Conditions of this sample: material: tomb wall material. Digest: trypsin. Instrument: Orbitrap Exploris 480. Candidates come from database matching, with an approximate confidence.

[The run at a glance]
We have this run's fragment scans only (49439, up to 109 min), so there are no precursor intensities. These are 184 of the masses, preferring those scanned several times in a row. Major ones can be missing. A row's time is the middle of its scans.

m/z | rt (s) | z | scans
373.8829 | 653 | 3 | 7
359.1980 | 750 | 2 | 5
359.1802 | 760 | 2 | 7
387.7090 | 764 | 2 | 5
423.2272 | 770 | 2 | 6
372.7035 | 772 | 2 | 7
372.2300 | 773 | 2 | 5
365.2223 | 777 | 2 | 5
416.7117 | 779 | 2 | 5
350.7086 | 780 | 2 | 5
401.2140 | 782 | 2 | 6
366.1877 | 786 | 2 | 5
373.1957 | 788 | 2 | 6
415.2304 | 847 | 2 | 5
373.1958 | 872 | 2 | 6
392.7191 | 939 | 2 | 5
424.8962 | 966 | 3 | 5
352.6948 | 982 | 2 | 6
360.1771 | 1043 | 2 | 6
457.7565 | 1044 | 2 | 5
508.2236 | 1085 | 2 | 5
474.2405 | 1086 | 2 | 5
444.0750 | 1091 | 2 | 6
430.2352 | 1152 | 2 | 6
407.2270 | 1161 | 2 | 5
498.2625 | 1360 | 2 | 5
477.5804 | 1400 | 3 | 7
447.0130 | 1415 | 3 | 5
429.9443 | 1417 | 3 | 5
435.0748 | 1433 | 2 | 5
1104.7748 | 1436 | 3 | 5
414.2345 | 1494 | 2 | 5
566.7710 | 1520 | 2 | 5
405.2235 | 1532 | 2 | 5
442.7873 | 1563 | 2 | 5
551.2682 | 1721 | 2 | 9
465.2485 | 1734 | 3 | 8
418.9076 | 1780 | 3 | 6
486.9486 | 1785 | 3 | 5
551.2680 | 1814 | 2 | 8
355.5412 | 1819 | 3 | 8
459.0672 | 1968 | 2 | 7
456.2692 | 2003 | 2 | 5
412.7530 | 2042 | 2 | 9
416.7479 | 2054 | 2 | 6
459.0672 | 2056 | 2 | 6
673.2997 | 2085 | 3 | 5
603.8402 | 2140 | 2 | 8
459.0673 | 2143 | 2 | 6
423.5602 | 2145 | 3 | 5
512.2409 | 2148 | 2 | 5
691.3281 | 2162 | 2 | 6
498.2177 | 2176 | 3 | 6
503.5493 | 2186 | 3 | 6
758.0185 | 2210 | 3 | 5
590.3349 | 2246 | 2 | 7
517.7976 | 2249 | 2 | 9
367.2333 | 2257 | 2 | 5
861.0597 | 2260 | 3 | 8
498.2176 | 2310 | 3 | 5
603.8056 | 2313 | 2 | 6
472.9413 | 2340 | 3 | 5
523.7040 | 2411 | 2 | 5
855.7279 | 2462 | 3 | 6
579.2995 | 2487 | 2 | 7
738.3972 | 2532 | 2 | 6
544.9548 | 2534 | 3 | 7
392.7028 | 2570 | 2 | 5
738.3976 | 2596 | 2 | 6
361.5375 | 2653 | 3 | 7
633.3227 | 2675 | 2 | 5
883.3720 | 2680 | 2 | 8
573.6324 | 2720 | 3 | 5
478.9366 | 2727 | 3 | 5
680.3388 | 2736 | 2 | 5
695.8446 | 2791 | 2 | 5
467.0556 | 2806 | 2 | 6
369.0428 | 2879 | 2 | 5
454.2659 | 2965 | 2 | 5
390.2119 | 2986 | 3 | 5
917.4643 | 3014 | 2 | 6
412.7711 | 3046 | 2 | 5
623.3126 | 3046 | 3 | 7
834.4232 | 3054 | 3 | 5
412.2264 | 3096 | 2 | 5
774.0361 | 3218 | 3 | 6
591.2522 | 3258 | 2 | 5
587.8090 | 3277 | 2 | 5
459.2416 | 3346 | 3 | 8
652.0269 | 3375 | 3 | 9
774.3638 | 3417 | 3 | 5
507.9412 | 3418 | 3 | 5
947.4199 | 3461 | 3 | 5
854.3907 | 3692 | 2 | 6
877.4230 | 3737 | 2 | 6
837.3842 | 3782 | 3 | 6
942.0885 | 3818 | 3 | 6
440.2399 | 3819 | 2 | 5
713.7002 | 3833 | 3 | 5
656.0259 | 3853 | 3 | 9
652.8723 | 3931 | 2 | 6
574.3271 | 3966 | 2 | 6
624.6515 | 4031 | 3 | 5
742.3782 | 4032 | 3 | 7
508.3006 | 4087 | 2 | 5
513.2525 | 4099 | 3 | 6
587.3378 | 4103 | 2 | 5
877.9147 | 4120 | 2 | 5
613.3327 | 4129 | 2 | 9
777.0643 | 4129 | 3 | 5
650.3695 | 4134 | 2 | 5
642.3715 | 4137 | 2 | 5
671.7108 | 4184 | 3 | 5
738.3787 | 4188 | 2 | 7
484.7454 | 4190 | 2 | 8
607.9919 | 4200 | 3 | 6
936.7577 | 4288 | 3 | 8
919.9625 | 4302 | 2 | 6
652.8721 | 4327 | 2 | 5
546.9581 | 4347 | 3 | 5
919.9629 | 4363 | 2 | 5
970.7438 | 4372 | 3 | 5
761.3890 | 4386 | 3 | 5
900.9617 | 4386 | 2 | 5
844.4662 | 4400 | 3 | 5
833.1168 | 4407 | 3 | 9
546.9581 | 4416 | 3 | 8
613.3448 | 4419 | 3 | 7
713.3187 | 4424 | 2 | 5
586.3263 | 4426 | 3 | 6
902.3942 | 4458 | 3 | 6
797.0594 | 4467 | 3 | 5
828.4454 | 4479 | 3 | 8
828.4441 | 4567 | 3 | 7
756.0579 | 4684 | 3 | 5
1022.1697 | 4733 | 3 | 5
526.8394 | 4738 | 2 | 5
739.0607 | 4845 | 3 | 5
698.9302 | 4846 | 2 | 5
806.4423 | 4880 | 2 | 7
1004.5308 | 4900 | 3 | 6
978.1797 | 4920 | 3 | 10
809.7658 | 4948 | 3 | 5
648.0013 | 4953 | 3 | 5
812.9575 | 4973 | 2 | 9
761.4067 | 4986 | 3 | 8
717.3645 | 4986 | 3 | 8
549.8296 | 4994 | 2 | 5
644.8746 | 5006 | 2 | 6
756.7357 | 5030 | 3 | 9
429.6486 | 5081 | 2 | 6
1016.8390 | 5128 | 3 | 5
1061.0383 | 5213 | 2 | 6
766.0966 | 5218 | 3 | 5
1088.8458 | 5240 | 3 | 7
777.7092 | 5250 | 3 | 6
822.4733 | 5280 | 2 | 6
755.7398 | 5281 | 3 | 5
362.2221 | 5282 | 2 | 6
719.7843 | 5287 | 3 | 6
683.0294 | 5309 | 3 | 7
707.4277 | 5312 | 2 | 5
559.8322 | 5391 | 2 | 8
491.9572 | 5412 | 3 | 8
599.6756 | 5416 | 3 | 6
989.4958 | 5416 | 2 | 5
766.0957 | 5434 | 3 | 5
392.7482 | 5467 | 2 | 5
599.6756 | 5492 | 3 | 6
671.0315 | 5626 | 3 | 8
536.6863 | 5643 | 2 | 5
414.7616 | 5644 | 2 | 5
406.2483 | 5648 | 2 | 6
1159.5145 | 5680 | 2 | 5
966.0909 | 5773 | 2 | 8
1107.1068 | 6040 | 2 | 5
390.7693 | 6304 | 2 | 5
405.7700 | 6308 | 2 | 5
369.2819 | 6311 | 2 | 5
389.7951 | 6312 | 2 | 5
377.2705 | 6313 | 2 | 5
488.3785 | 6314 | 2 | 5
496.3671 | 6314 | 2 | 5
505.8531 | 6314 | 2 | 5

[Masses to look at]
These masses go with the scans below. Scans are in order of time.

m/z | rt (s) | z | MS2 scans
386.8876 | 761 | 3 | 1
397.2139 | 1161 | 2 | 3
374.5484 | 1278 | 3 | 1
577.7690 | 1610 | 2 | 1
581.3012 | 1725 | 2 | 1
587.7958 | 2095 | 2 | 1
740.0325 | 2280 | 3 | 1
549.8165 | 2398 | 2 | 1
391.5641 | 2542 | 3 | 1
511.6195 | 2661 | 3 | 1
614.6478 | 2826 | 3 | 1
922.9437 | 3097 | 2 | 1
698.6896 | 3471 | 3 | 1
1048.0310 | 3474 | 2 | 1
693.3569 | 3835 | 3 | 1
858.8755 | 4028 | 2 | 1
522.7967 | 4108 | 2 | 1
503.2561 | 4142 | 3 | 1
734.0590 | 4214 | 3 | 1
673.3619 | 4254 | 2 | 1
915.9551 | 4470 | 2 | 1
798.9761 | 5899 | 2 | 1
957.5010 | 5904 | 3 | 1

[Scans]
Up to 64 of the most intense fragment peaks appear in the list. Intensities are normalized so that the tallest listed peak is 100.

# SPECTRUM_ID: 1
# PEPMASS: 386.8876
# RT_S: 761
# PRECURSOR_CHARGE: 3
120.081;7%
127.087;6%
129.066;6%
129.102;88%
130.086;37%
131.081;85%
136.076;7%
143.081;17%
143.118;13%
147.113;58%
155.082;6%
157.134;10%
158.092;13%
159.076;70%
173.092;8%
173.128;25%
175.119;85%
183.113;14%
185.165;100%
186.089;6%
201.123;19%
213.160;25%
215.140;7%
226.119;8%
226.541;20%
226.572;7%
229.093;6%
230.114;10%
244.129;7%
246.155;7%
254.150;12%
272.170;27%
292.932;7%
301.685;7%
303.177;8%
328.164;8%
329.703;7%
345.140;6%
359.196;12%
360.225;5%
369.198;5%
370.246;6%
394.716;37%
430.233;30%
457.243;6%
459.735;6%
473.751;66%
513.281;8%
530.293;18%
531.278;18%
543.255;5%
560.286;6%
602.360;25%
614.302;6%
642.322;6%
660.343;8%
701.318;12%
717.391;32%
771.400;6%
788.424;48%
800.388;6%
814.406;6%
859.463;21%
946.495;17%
Putative peptide: VLSAADKNNVK, 99%
Ions assigned: 129.10 is y1-H2O+ | 130.09 is y1-NH3+ | 131.08 is SA-CO internal | 143.08 is AA internal | 147.11 is y1+ | 159.08 is SA internal | 173.13 is LS-CO internal | 183.11 is LS-H2O internal | 185.17 is a2+ | 201.12 is LS internal | 213.16 is b2+ | 229.09 is NN internal | 230.11 is SAA internal | 244.13 is DK internal | 301.69 is y5++ | 328.16 is NNV internal | 345.14 is SAAD internal | 359.20 is y6++ | 360.23 is y3+ | 394.72 is y7++ | 430.23 is y8++ | 457.24 is b9++ | 473.75 is y9++ | 530.29 is y10++ | 602.36 is y5+ | 717.39 is y6+ | 771.40 is y7-NH3+ | 788.42 is y7+ | 859.46 is y8+ | 946.50 is y9+

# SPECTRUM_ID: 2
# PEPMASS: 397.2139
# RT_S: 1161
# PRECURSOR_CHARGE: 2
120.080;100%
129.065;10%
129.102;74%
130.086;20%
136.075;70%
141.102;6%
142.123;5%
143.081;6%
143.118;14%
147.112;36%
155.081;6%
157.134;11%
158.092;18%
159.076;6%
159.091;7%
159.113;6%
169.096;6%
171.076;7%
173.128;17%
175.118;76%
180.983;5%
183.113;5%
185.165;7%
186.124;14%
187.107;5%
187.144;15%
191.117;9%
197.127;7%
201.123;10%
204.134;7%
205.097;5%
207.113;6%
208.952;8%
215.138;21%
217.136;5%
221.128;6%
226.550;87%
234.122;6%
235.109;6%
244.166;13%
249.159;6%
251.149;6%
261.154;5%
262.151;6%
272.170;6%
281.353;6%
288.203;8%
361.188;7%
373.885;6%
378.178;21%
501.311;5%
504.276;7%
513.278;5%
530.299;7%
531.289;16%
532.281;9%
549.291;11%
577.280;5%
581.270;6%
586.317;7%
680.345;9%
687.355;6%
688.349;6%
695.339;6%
Putative peptide: not identified

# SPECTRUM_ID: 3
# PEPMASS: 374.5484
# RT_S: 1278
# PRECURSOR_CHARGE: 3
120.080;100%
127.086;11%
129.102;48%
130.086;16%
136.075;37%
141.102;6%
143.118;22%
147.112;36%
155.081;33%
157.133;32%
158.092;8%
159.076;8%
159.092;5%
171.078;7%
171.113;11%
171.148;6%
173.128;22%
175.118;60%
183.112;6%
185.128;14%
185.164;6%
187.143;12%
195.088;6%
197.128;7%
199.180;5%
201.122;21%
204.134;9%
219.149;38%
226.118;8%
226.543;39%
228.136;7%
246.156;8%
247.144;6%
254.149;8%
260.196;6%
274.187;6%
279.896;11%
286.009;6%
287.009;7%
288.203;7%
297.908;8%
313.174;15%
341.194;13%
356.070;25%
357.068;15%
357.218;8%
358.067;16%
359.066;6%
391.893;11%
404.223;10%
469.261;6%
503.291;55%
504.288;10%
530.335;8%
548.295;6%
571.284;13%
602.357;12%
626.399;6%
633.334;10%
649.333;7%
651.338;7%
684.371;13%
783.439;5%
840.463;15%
Putative peptide: IAPGVLTEHGK, 99%
Ions assigned: 129.10 is y1-H2O+ | 130.09 is y1-NH3+ | 147.11 is y1+ | 157.13 is a2+ | 185.13 is b2+ | 204.13 is y2+ | 313.17 is y9+++ | 341.19 is y3+ | 469.26 is y9++ | 571.28 is y5+ | 684.37 is y6+ | 783.44 is y7+ | 840.46 is y8+

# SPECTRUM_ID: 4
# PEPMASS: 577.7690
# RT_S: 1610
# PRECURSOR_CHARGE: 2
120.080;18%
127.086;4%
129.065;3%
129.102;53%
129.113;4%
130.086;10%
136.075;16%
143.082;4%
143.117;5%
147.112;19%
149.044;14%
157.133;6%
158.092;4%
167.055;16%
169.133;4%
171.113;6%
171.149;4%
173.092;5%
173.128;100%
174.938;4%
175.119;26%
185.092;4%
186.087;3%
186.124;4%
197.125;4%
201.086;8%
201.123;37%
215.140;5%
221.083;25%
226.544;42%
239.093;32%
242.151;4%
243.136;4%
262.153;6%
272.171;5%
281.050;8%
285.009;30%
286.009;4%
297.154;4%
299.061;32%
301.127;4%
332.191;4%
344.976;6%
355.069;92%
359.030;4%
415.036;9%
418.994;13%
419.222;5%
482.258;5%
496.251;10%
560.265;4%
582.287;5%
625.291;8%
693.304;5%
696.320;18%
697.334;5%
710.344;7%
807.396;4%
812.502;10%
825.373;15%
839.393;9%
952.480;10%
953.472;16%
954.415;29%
Putative peptide: SLEEAEAYSR, 90%
Ions assigned: 129.11 is imm(R) | 136.08 is imm(Y) | 158.09 is y1-NH3+ | 173.13 is a2+ | 175.12 is y1+ | 201.12 is b2+ | 262.15 is y2+ | 496.25 is y4+ | 625.29 is y5+ | 825.37 is y7+ | 954.42 is y8+

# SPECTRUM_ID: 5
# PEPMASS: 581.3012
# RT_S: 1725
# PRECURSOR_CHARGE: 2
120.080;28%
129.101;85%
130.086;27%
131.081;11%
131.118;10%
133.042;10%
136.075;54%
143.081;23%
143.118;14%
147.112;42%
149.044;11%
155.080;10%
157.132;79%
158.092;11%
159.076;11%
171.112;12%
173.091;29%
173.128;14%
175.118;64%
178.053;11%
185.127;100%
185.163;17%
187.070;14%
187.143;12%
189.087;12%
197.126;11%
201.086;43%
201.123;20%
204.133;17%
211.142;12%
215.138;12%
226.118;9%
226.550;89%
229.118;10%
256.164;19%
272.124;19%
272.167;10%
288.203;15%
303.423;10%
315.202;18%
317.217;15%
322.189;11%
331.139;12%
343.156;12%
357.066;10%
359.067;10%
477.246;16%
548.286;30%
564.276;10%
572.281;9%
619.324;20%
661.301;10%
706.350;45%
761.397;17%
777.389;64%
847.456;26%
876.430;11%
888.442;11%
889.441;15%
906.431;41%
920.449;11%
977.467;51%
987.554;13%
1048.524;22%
Putative peptide: LAAEASAAC[Carbamidomethyl]LGK, 99%
Ions assigned: 129.10 is y1-H2O+ | 130.09 is y1-NH3+ | 133.04 is imm(C(cam)) | 147.11 is y1+ | 157.13 is a2+ | 185.13 is b2+ | 204.13 is y2+ | 256.16 is b3+ | 272.12 is AAE internal | 317.22 is y3+ | 477.25 is y4+ | 548.29 is y5+ | 619.32 is y6+ | 706.35 is y7+ | 777.39 is y8+ | 906.43 is y9+ | 977.47 is y10+

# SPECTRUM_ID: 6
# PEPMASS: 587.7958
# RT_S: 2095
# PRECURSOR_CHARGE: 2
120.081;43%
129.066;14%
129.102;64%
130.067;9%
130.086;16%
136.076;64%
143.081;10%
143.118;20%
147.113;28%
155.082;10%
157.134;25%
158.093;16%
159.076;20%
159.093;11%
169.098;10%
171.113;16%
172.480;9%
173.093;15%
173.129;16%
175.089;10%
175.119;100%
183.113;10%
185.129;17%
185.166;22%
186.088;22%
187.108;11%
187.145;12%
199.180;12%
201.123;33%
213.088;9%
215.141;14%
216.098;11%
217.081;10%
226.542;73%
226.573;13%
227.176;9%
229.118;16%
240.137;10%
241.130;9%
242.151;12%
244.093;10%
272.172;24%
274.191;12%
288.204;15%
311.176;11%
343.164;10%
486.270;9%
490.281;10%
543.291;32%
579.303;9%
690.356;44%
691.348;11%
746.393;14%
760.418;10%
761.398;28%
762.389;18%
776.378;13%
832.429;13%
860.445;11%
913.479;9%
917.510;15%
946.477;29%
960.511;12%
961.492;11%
Putative peptide: VENAAFGPVDR, 99%
Ions assigned: 120.08 is imm(F) | 158.09 is y1-NH3+ | 175.12 is y1+ | 201.12 is a2+ | 229.12 is b2+ | 343.16 is b3+ | 486.27 is y4+ | 543.29 is y5+ | 690.36 is y6+ | 761.40 is y7+ | 832.43 is y8+ | 946.48 is y9+

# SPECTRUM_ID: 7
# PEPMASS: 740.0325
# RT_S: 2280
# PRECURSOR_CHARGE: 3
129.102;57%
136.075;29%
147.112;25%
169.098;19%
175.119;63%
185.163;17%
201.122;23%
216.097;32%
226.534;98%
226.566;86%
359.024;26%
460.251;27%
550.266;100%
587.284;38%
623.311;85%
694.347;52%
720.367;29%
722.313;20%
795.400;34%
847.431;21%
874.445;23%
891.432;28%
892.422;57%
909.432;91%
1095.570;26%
Putative peptide: VGTPHEVATETSVNTAYGVER picked at isotope +1, 90%
Ions assigned: 129.10 is a2+ | 136.08 is imm(Y) | 175.12 is y1+ | 216.10 is NT internal | 460.25 is y4+ | 623.31 is y5+ | 694.35 is y6+ | 720.37 is b7+ | 795.40 is y7+ | 874.45 is b9-H2O+ | 891.43 is y8-H2O+ | 892.42 is y8-NH3+ | 909.43 is y8+

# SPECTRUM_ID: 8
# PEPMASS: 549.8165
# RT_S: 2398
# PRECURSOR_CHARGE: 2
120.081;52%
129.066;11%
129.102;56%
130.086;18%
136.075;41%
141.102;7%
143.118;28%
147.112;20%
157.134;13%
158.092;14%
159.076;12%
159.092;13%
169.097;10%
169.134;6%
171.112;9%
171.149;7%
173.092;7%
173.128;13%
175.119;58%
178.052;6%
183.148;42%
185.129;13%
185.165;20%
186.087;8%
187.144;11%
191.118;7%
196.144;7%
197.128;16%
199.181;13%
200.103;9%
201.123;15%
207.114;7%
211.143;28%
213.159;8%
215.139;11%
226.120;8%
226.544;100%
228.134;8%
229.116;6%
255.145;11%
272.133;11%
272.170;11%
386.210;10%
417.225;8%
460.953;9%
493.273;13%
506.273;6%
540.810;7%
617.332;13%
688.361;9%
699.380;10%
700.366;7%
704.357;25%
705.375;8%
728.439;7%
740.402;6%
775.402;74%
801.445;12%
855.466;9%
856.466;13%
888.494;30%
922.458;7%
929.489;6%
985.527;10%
Putative peptide: IPIASLSGGQR, 99%
Ions assigned: 158.09 is y1-NH3+ | 175.12 is y1+ | 183.15 is a2+ | 211.14 is b2+ | 417.23 is y4+ | 493.27 is y10++ | 540.81 is precursor-H2O++ | 617.33 is y6+ | 704.36 is y7+ | 775.40 is y8+ | 888.49 is y9+ | 985.53 is y10+

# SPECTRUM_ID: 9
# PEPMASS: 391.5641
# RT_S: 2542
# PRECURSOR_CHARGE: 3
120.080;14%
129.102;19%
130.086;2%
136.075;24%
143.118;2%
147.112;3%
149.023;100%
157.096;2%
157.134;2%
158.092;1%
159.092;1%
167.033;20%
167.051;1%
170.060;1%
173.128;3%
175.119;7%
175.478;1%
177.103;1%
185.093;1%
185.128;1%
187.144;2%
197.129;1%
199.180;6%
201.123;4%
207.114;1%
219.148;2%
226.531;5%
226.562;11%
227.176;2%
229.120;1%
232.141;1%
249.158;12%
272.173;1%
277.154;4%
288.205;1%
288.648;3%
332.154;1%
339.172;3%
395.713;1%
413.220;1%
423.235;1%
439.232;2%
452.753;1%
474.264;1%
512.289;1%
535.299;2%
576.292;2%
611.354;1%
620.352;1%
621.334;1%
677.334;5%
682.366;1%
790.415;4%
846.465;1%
Putative peptide: GVLLITHYTR, 99%
Ions assigned: 129.10 is a2+ | 136.08 is imm(Y) | 157.10 is b2+ | 158.09 is y1-NH3+ | 175.12 is y1+ | 288.65 is y4++ | 339.17 is y5++ | 395.71 is y6++ | 439.23 is y3+ | 576.29 is y4+ | 677.33 is y5+ | 790.42 is y6+

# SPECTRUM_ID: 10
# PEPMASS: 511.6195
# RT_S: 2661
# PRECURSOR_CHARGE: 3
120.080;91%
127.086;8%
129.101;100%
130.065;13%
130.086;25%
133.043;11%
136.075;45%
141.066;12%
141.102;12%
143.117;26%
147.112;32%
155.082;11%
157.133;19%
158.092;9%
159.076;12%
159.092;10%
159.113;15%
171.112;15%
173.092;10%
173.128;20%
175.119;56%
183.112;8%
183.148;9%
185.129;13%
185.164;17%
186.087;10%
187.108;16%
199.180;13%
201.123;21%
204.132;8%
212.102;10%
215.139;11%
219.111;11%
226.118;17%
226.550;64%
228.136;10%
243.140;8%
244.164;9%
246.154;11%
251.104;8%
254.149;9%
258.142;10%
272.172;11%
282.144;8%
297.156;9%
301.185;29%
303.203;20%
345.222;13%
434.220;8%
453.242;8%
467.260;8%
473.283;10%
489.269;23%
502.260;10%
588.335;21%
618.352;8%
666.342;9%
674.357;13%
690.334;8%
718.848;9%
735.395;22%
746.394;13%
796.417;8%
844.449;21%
Putative peptide: QGISVANKFVADGVK, 90%
Ions assigned: 120.08 is imm(F) | 129.10 is y1-H2O+ | 130.09 is y1-NH3+ | 147.11 is y1+ | 158.09 is a2+ | 186.09 is b2+ | 258.14 is GIS internal | 282.14 is b3-NH3+ | 303.20 is y3+ | 467.26 is b5-H2O+ | 489.27 is y5+ | 588.34 is y6+ | 735.40 is y7+

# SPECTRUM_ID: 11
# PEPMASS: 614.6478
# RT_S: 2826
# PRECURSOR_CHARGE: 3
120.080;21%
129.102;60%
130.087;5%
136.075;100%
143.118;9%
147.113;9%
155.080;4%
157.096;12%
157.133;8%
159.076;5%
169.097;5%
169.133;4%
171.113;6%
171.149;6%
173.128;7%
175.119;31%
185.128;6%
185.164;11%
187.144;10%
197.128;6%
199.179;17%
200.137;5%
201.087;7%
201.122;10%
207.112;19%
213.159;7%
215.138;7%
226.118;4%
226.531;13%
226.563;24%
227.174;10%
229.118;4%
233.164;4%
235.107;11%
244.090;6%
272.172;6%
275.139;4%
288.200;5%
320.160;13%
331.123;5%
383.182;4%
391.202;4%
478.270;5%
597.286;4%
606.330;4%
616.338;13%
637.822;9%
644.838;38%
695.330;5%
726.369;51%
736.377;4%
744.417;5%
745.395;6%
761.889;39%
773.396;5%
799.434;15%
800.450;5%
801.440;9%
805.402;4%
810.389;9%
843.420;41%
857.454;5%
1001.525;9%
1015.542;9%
Putative peptide: GVYAYGFERPSAIQQR, 99%
Ions assigned: 120.08 is imm(F) | 129.10 is a2+ | 136.08 is imm(Y) | 157.10 is b2+ | 157.13 is AI-CO internal | 159.08 is SA internal | 175.12 is y1+ | 185.13 is AI internal | 207.11 is YA-CO internal | 235.11 is YA internal | 320.16 is b3+ | 391.20 is b4+ | 478.27 is y8++ | 644.84 is y11++ | 726.37 is y12++ | 761.89 is y13++ | 799.43 is y7+ | 843.42 is y14++

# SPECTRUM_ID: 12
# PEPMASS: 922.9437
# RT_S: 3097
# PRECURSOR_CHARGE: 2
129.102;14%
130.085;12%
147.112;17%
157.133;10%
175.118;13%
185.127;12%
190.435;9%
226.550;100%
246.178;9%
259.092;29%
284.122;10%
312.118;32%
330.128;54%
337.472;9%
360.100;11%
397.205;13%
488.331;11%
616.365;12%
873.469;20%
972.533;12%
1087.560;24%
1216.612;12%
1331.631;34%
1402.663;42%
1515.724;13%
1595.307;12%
Putative peptide: EEALADEDVEQEQIVK, 99%
Ions assigned: 129.10 is y1-H2O+ | 130.09 is y1-NH3+ | 147.11 is y1+ | 157.13 is AL-CO internal | 185.13 is AL internal | 246.18 is y2+ | 259.09 is b2+ | 312.12 is b3-H2O+ | 330.13 is b3+ | 360.10 is DED internal | 616.37 is y5+ | 873.47 is y7+ | 972.53 is y8+ | 1087.56 is y9+ | 1216.61 is y10+ | 1331.63 is y11+ | 1402.66 is y12+

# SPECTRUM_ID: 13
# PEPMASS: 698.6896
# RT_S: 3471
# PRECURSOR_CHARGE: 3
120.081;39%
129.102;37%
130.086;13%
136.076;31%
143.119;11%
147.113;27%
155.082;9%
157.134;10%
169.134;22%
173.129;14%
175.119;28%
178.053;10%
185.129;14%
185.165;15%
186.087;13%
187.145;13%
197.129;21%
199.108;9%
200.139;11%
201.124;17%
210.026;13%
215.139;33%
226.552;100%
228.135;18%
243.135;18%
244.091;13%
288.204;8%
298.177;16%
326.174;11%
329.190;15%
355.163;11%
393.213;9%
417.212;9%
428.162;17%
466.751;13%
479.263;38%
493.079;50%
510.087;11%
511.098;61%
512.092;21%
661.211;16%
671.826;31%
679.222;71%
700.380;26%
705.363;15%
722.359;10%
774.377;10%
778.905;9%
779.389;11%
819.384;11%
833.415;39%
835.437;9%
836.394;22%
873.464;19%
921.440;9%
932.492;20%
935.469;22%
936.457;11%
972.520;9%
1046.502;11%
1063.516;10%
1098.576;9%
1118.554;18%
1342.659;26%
Putative peptide: HVEIPEQVVQVNDDVM[Oxidation]VK, 99%
Ions assigned: 129.10 is y1-H2O+ | 130.09 is y1-NH3+ | 147.11 is y1+ | 393.21 is y3+ | 417.21 is b7++ | 466.75 is b8++ | 479.26 is b4+ | 705.36 is b6+ | 833.42 is b7+ | 836.39 is y7+ | 932.49 is b8+ | 935.47 is y8+ | 1046.50 is y9-NH3+ | 1063.52 is y9+

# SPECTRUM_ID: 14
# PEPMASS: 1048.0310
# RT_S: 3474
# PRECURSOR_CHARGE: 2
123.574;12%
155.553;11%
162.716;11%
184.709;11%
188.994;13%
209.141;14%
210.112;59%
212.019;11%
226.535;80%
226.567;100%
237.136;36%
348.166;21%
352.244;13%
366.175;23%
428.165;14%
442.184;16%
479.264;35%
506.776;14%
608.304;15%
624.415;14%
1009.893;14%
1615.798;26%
Putative peptide: HVEIPEQVVQVNDDVM[Oxidation]VK picked at isotope +1, 60%
Ions assigned: 209.14 is a2+ | 237.14 is b2+ | 348.17 is b3-H2O+ | 366.18 is b3+ | 479.26 is b4+ | 1615.80 is y14+

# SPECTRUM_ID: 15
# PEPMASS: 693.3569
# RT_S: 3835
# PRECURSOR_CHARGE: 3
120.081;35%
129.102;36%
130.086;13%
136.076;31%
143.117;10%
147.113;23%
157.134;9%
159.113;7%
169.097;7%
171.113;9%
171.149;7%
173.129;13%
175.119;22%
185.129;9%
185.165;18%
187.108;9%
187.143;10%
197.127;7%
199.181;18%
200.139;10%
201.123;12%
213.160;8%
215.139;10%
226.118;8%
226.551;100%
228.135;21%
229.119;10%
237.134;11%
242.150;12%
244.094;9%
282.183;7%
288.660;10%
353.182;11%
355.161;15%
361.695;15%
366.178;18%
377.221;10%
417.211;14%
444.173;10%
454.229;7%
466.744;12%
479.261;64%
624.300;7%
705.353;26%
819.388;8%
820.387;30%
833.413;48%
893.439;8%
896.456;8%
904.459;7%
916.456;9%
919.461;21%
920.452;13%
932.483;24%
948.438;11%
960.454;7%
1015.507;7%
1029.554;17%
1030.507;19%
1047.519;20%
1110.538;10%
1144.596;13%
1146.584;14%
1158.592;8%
Compared with scan 13, this peptide measures about 16.00 Da lighter. Recurring here: that scan's b4+, b6+, b7+, b7++, b8+, b8++ and y1+. Shifted by that mass: that scan's y3+ to 377.22, y7+ to 820.39, y8+ to 919.46, y9+ to 1047.52.
Putative peptide: HVEIPEQVVQVNDDVMVK, 99%
Ions assigned: 129.10 is y1-H2O+ | 130.09 is y1-NH3+ | 147.11 is y1+ | 237.13 is b2+ | 288.66 is b5++ | 353.18 is b6++ | 355.16 is PEQ internal | 366.18 is b3+ | 377.22 is y3+ | 417.21 is b7++ | 444.17 is VNDD internal | 454.23 is PEQV internal | 466.74 is b8++ | 479.26 is b4+ | 705.35 is b6+ | 820.39 is y7+ | 833.41 is b7+ | 919.46 is y8+ | 932.48 is b8+ | 1047.52 is y9+ | 1146.58 is y10+

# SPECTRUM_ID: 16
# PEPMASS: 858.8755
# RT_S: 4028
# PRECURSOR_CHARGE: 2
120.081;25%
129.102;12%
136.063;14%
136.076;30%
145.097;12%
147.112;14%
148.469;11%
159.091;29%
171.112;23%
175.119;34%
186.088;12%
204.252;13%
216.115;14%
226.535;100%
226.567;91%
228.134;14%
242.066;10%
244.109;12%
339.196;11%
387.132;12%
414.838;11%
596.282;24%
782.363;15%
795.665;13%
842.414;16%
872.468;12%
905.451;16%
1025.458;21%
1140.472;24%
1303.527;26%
Putative peptide: VAGWYDNEWGYSNR, 99%
Ions assigned: 136.08 is imm(Y) | 159.09 is imm(W) | 171.11 is b2+ | 175.12 is y1+ | 228.13 is b3+ | 596.28 is y5+ | 782.36 is y6+ | 1025.46 is y8+ | 1140.47 is y9+ | 1303.53 is y10+

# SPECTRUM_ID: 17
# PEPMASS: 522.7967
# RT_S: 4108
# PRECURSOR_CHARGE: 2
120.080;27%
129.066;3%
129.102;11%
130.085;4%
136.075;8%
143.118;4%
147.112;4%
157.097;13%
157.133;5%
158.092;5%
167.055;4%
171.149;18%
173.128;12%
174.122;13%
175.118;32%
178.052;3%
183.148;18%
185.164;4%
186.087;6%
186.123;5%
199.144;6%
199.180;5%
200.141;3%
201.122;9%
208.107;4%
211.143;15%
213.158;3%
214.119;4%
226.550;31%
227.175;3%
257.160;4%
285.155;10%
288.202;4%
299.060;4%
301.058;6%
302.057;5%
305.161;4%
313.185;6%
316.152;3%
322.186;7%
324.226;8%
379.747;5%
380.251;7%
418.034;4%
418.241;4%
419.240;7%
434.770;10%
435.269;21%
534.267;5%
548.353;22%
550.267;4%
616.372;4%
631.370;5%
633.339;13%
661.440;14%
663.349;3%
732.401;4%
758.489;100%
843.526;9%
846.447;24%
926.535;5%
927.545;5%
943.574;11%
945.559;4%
Putative peptide: VVNVVDIMR, 50% / VVNVVDLMR, 50%
These differ only by I and L, which have the same mass.
Ions assigned for the first candidate: 158.09 is y1-NH3+ | 171.15 is a2+ | 175.12 is y1+ | 199.14 is b2+ | 313.19 is b3+ | 419.24 is y3+ | 534.27 is y4+ | 633.34 is y5+ | 732.40 is y6+ | 846.45 is y7+

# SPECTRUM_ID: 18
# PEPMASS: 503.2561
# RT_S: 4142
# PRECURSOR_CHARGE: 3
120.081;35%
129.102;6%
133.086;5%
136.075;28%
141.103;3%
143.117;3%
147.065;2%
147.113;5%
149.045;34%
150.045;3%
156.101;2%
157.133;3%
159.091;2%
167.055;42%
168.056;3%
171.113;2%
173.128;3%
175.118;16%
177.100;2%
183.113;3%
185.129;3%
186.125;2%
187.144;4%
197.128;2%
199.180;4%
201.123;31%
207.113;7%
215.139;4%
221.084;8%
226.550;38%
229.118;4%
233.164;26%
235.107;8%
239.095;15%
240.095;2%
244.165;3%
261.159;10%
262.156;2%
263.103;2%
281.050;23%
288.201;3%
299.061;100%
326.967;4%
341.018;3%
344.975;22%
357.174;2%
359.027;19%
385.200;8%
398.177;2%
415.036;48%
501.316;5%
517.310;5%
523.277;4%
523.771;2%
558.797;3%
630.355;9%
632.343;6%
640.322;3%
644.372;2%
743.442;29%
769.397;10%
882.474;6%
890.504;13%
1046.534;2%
Putative peptide: DLYAYLHDQTLR, 99%
Ions assigned: 136.08 is imm(Y) | 175.12 is y1+ | 186.13 is y3-H2O++ | 201.12 is a2+ | 229.12 is b2+ | 288.20 is y2+ | 385.20 is y6++ | 517.31 is y4+ | 523.28 is y8++ | 558.80 is y9++ | 632.34 is y5+ | 640.32 is y10++ | 769.40 is y6+ | 882.47 is y7+

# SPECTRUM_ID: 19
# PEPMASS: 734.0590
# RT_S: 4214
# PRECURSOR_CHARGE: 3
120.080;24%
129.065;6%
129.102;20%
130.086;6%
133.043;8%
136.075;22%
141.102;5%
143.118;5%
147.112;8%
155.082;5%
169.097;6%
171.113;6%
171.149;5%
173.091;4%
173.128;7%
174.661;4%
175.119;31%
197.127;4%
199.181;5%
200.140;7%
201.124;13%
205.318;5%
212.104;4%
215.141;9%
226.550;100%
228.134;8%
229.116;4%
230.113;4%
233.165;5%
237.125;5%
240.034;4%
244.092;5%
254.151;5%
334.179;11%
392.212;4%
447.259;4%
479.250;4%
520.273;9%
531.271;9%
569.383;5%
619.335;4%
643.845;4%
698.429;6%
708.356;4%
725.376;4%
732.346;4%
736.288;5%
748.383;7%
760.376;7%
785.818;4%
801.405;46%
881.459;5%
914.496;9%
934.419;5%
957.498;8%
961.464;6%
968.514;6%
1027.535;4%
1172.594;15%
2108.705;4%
Putative peptide: RVTVIESGDTNLLPSDLVDR picked at isotope +1, 90%
Ions assigned: 120.08 is b2-NH3++ | 175.12 is y1+ | 479.25 is b9++ | 569.38 is b5+ | 698.43 is b6+ | 801.41 is y7+ | 914.50 is y8+ | 957.50 is b9+ | 1172.59 is b11+

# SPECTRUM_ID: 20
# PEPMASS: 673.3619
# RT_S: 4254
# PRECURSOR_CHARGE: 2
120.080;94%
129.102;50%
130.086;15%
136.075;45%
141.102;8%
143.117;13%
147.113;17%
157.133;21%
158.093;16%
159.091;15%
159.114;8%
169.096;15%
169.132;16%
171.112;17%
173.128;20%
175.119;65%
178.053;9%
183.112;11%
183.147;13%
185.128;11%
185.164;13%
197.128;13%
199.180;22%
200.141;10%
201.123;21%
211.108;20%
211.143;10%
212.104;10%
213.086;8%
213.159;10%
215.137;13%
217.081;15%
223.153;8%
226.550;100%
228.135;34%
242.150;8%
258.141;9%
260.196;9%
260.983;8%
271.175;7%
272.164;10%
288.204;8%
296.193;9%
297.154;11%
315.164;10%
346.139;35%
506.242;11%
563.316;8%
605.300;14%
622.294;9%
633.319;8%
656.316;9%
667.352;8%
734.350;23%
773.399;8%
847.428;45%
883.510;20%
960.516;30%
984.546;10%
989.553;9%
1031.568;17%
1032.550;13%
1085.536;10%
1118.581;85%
Putative peptide: VQSALLEVMAER, 99%
Ions assigned: 158.09 is y1-NH3+ | 175.12 is y1+ | 200.14 is a2+ | 211.11 is b2-NH3+ | 228.14 is b2+ | 297.15 is b3-H2O+ | 315.16 is b3+ | 506.24 is y4+ | 605.30 is y5+ | 734.35 is y6+ | 847.43 is y7+ | 960.52 is y8+ | 1031.57 is y9+ | 1118.58 is y10+

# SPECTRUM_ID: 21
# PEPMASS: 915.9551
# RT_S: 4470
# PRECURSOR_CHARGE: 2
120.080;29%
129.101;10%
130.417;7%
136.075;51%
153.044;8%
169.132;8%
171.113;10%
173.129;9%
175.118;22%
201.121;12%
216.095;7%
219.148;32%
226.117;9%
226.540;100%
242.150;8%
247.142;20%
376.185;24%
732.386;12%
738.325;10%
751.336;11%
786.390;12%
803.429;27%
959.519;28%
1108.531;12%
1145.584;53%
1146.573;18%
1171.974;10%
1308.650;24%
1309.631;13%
Putative peptide: FVEFYGEGVAATSLANR, 99%
Ions assigned: 120.08 is imm(F) | 136.08 is imm(Y) | 171.11 is VA internal | 173.13 is SL-CO internal | 175.12 is y1+ | 201.12 is SL internal | 219.15 is a2+ | 242.15 is VAA internal | 247.14 is b2+ | 376.19 is b3+ | 803.43 is y8+ | 959.52 is y10+ | 1145.58 is y12+ | 1308.65 is y13+

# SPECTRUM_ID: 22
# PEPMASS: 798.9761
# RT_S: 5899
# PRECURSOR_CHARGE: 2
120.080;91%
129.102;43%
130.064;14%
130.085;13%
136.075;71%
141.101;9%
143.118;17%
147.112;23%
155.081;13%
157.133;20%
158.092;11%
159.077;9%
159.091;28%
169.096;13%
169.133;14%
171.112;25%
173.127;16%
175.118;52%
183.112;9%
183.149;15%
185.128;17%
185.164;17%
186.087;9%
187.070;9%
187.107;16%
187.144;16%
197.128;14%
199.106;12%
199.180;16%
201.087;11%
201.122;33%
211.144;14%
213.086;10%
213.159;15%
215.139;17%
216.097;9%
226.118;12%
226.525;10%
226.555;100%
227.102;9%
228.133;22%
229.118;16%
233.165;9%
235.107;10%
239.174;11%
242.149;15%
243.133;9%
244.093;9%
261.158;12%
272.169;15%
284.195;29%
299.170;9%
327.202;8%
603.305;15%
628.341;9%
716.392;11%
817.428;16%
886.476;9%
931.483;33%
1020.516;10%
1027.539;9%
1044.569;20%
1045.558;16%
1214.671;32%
Putative peptide: LGLVGLINTLAQEGAK, 90%
Ions assigned: 129.10 is y1-H2O+ | 130.09 is y1-NH3+ | 143.12 is a2+ | 147.11 is y1+ | 171.11 is b2+ | 201.12 is y2-NH3+ | 284.20 is b3+ | 327.20 is GLVG internal | 603.31 is y6+ | 716.39 is y7+ | 817.43 is y8+ | 931.48 is y9+ | 1027.54 is y10-NH3+ | 1044.57 is y10+ | 1214.67 is y12+

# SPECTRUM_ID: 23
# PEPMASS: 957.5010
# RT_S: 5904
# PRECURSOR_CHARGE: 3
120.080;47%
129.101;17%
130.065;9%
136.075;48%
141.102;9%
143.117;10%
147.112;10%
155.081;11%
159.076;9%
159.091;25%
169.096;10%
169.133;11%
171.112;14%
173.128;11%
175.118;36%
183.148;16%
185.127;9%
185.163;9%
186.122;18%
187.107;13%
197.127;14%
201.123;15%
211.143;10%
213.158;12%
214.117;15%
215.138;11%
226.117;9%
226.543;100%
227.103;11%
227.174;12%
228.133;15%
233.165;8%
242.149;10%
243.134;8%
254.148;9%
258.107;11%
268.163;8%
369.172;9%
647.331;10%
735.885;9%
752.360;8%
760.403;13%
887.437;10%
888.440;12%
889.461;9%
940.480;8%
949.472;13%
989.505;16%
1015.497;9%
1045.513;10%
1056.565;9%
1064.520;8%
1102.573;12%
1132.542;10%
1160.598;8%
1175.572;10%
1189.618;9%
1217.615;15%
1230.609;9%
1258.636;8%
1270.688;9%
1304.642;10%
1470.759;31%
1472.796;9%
Putative peptide: MLMGTIITGLFVALSM[Oxidation]TAGGGAWDNAKK, 60%
Ions assigned: 120.08 is imm(F) | 129.10 is y1-H2O+ | 147.11 is y1+ | 159.09 is imm(W) | 760.40 is b7+ | 1160.60 is b11-H2O+ | 1175.57 is y12+ | 1304.64 is y26-H2O++

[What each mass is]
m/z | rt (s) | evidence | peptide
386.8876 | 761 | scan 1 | VLSAADKNNVK
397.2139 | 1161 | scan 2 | unknown
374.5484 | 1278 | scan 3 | IAPGVLTEHGK
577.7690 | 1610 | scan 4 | SLEEAEAYSR
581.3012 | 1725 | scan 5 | LAAEASAAC[Carbamidomethyl]LGK
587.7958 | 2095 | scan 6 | VENAAFGPVDR
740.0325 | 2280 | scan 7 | VGTPHEVATETSVNTAYGVER picked at isotope +1
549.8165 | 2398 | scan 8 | IPIASLSGGQR
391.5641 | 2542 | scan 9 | GVLLITHYTR
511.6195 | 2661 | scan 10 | QGISVANKFVADGVK
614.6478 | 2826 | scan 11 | GVYAYGFERPSAIQQR
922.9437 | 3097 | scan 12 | EEALADEDVEQEQIVK
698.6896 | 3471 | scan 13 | HVEIPEQVVQVNDDVM[Oxidation]VK
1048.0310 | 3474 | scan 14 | HVEIPEQVVQVNDDVM[Oxidation]VK picked at isotope +1 (uncertain)
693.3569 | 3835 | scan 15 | HVEIPEQVVQVNDDVMVK
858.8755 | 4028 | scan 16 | VAGWYDNEWGYSNR
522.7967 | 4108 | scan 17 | VVNVVDIMR (I or L uncertain)
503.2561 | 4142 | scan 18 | DLYAYLHDQTLR
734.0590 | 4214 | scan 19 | RVTVIESGDTNLLPSDLVDR picked at isotope +1
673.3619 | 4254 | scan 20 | VQSALLEVMAER
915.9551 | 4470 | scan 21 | FVEFYGEGVAATSLANR
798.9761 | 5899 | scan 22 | LGLVGLINTLAQEGAK
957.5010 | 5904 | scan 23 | MLMGTIITGLFVALSM[Oxidation]TAGGGAWDNAKK (uncertain)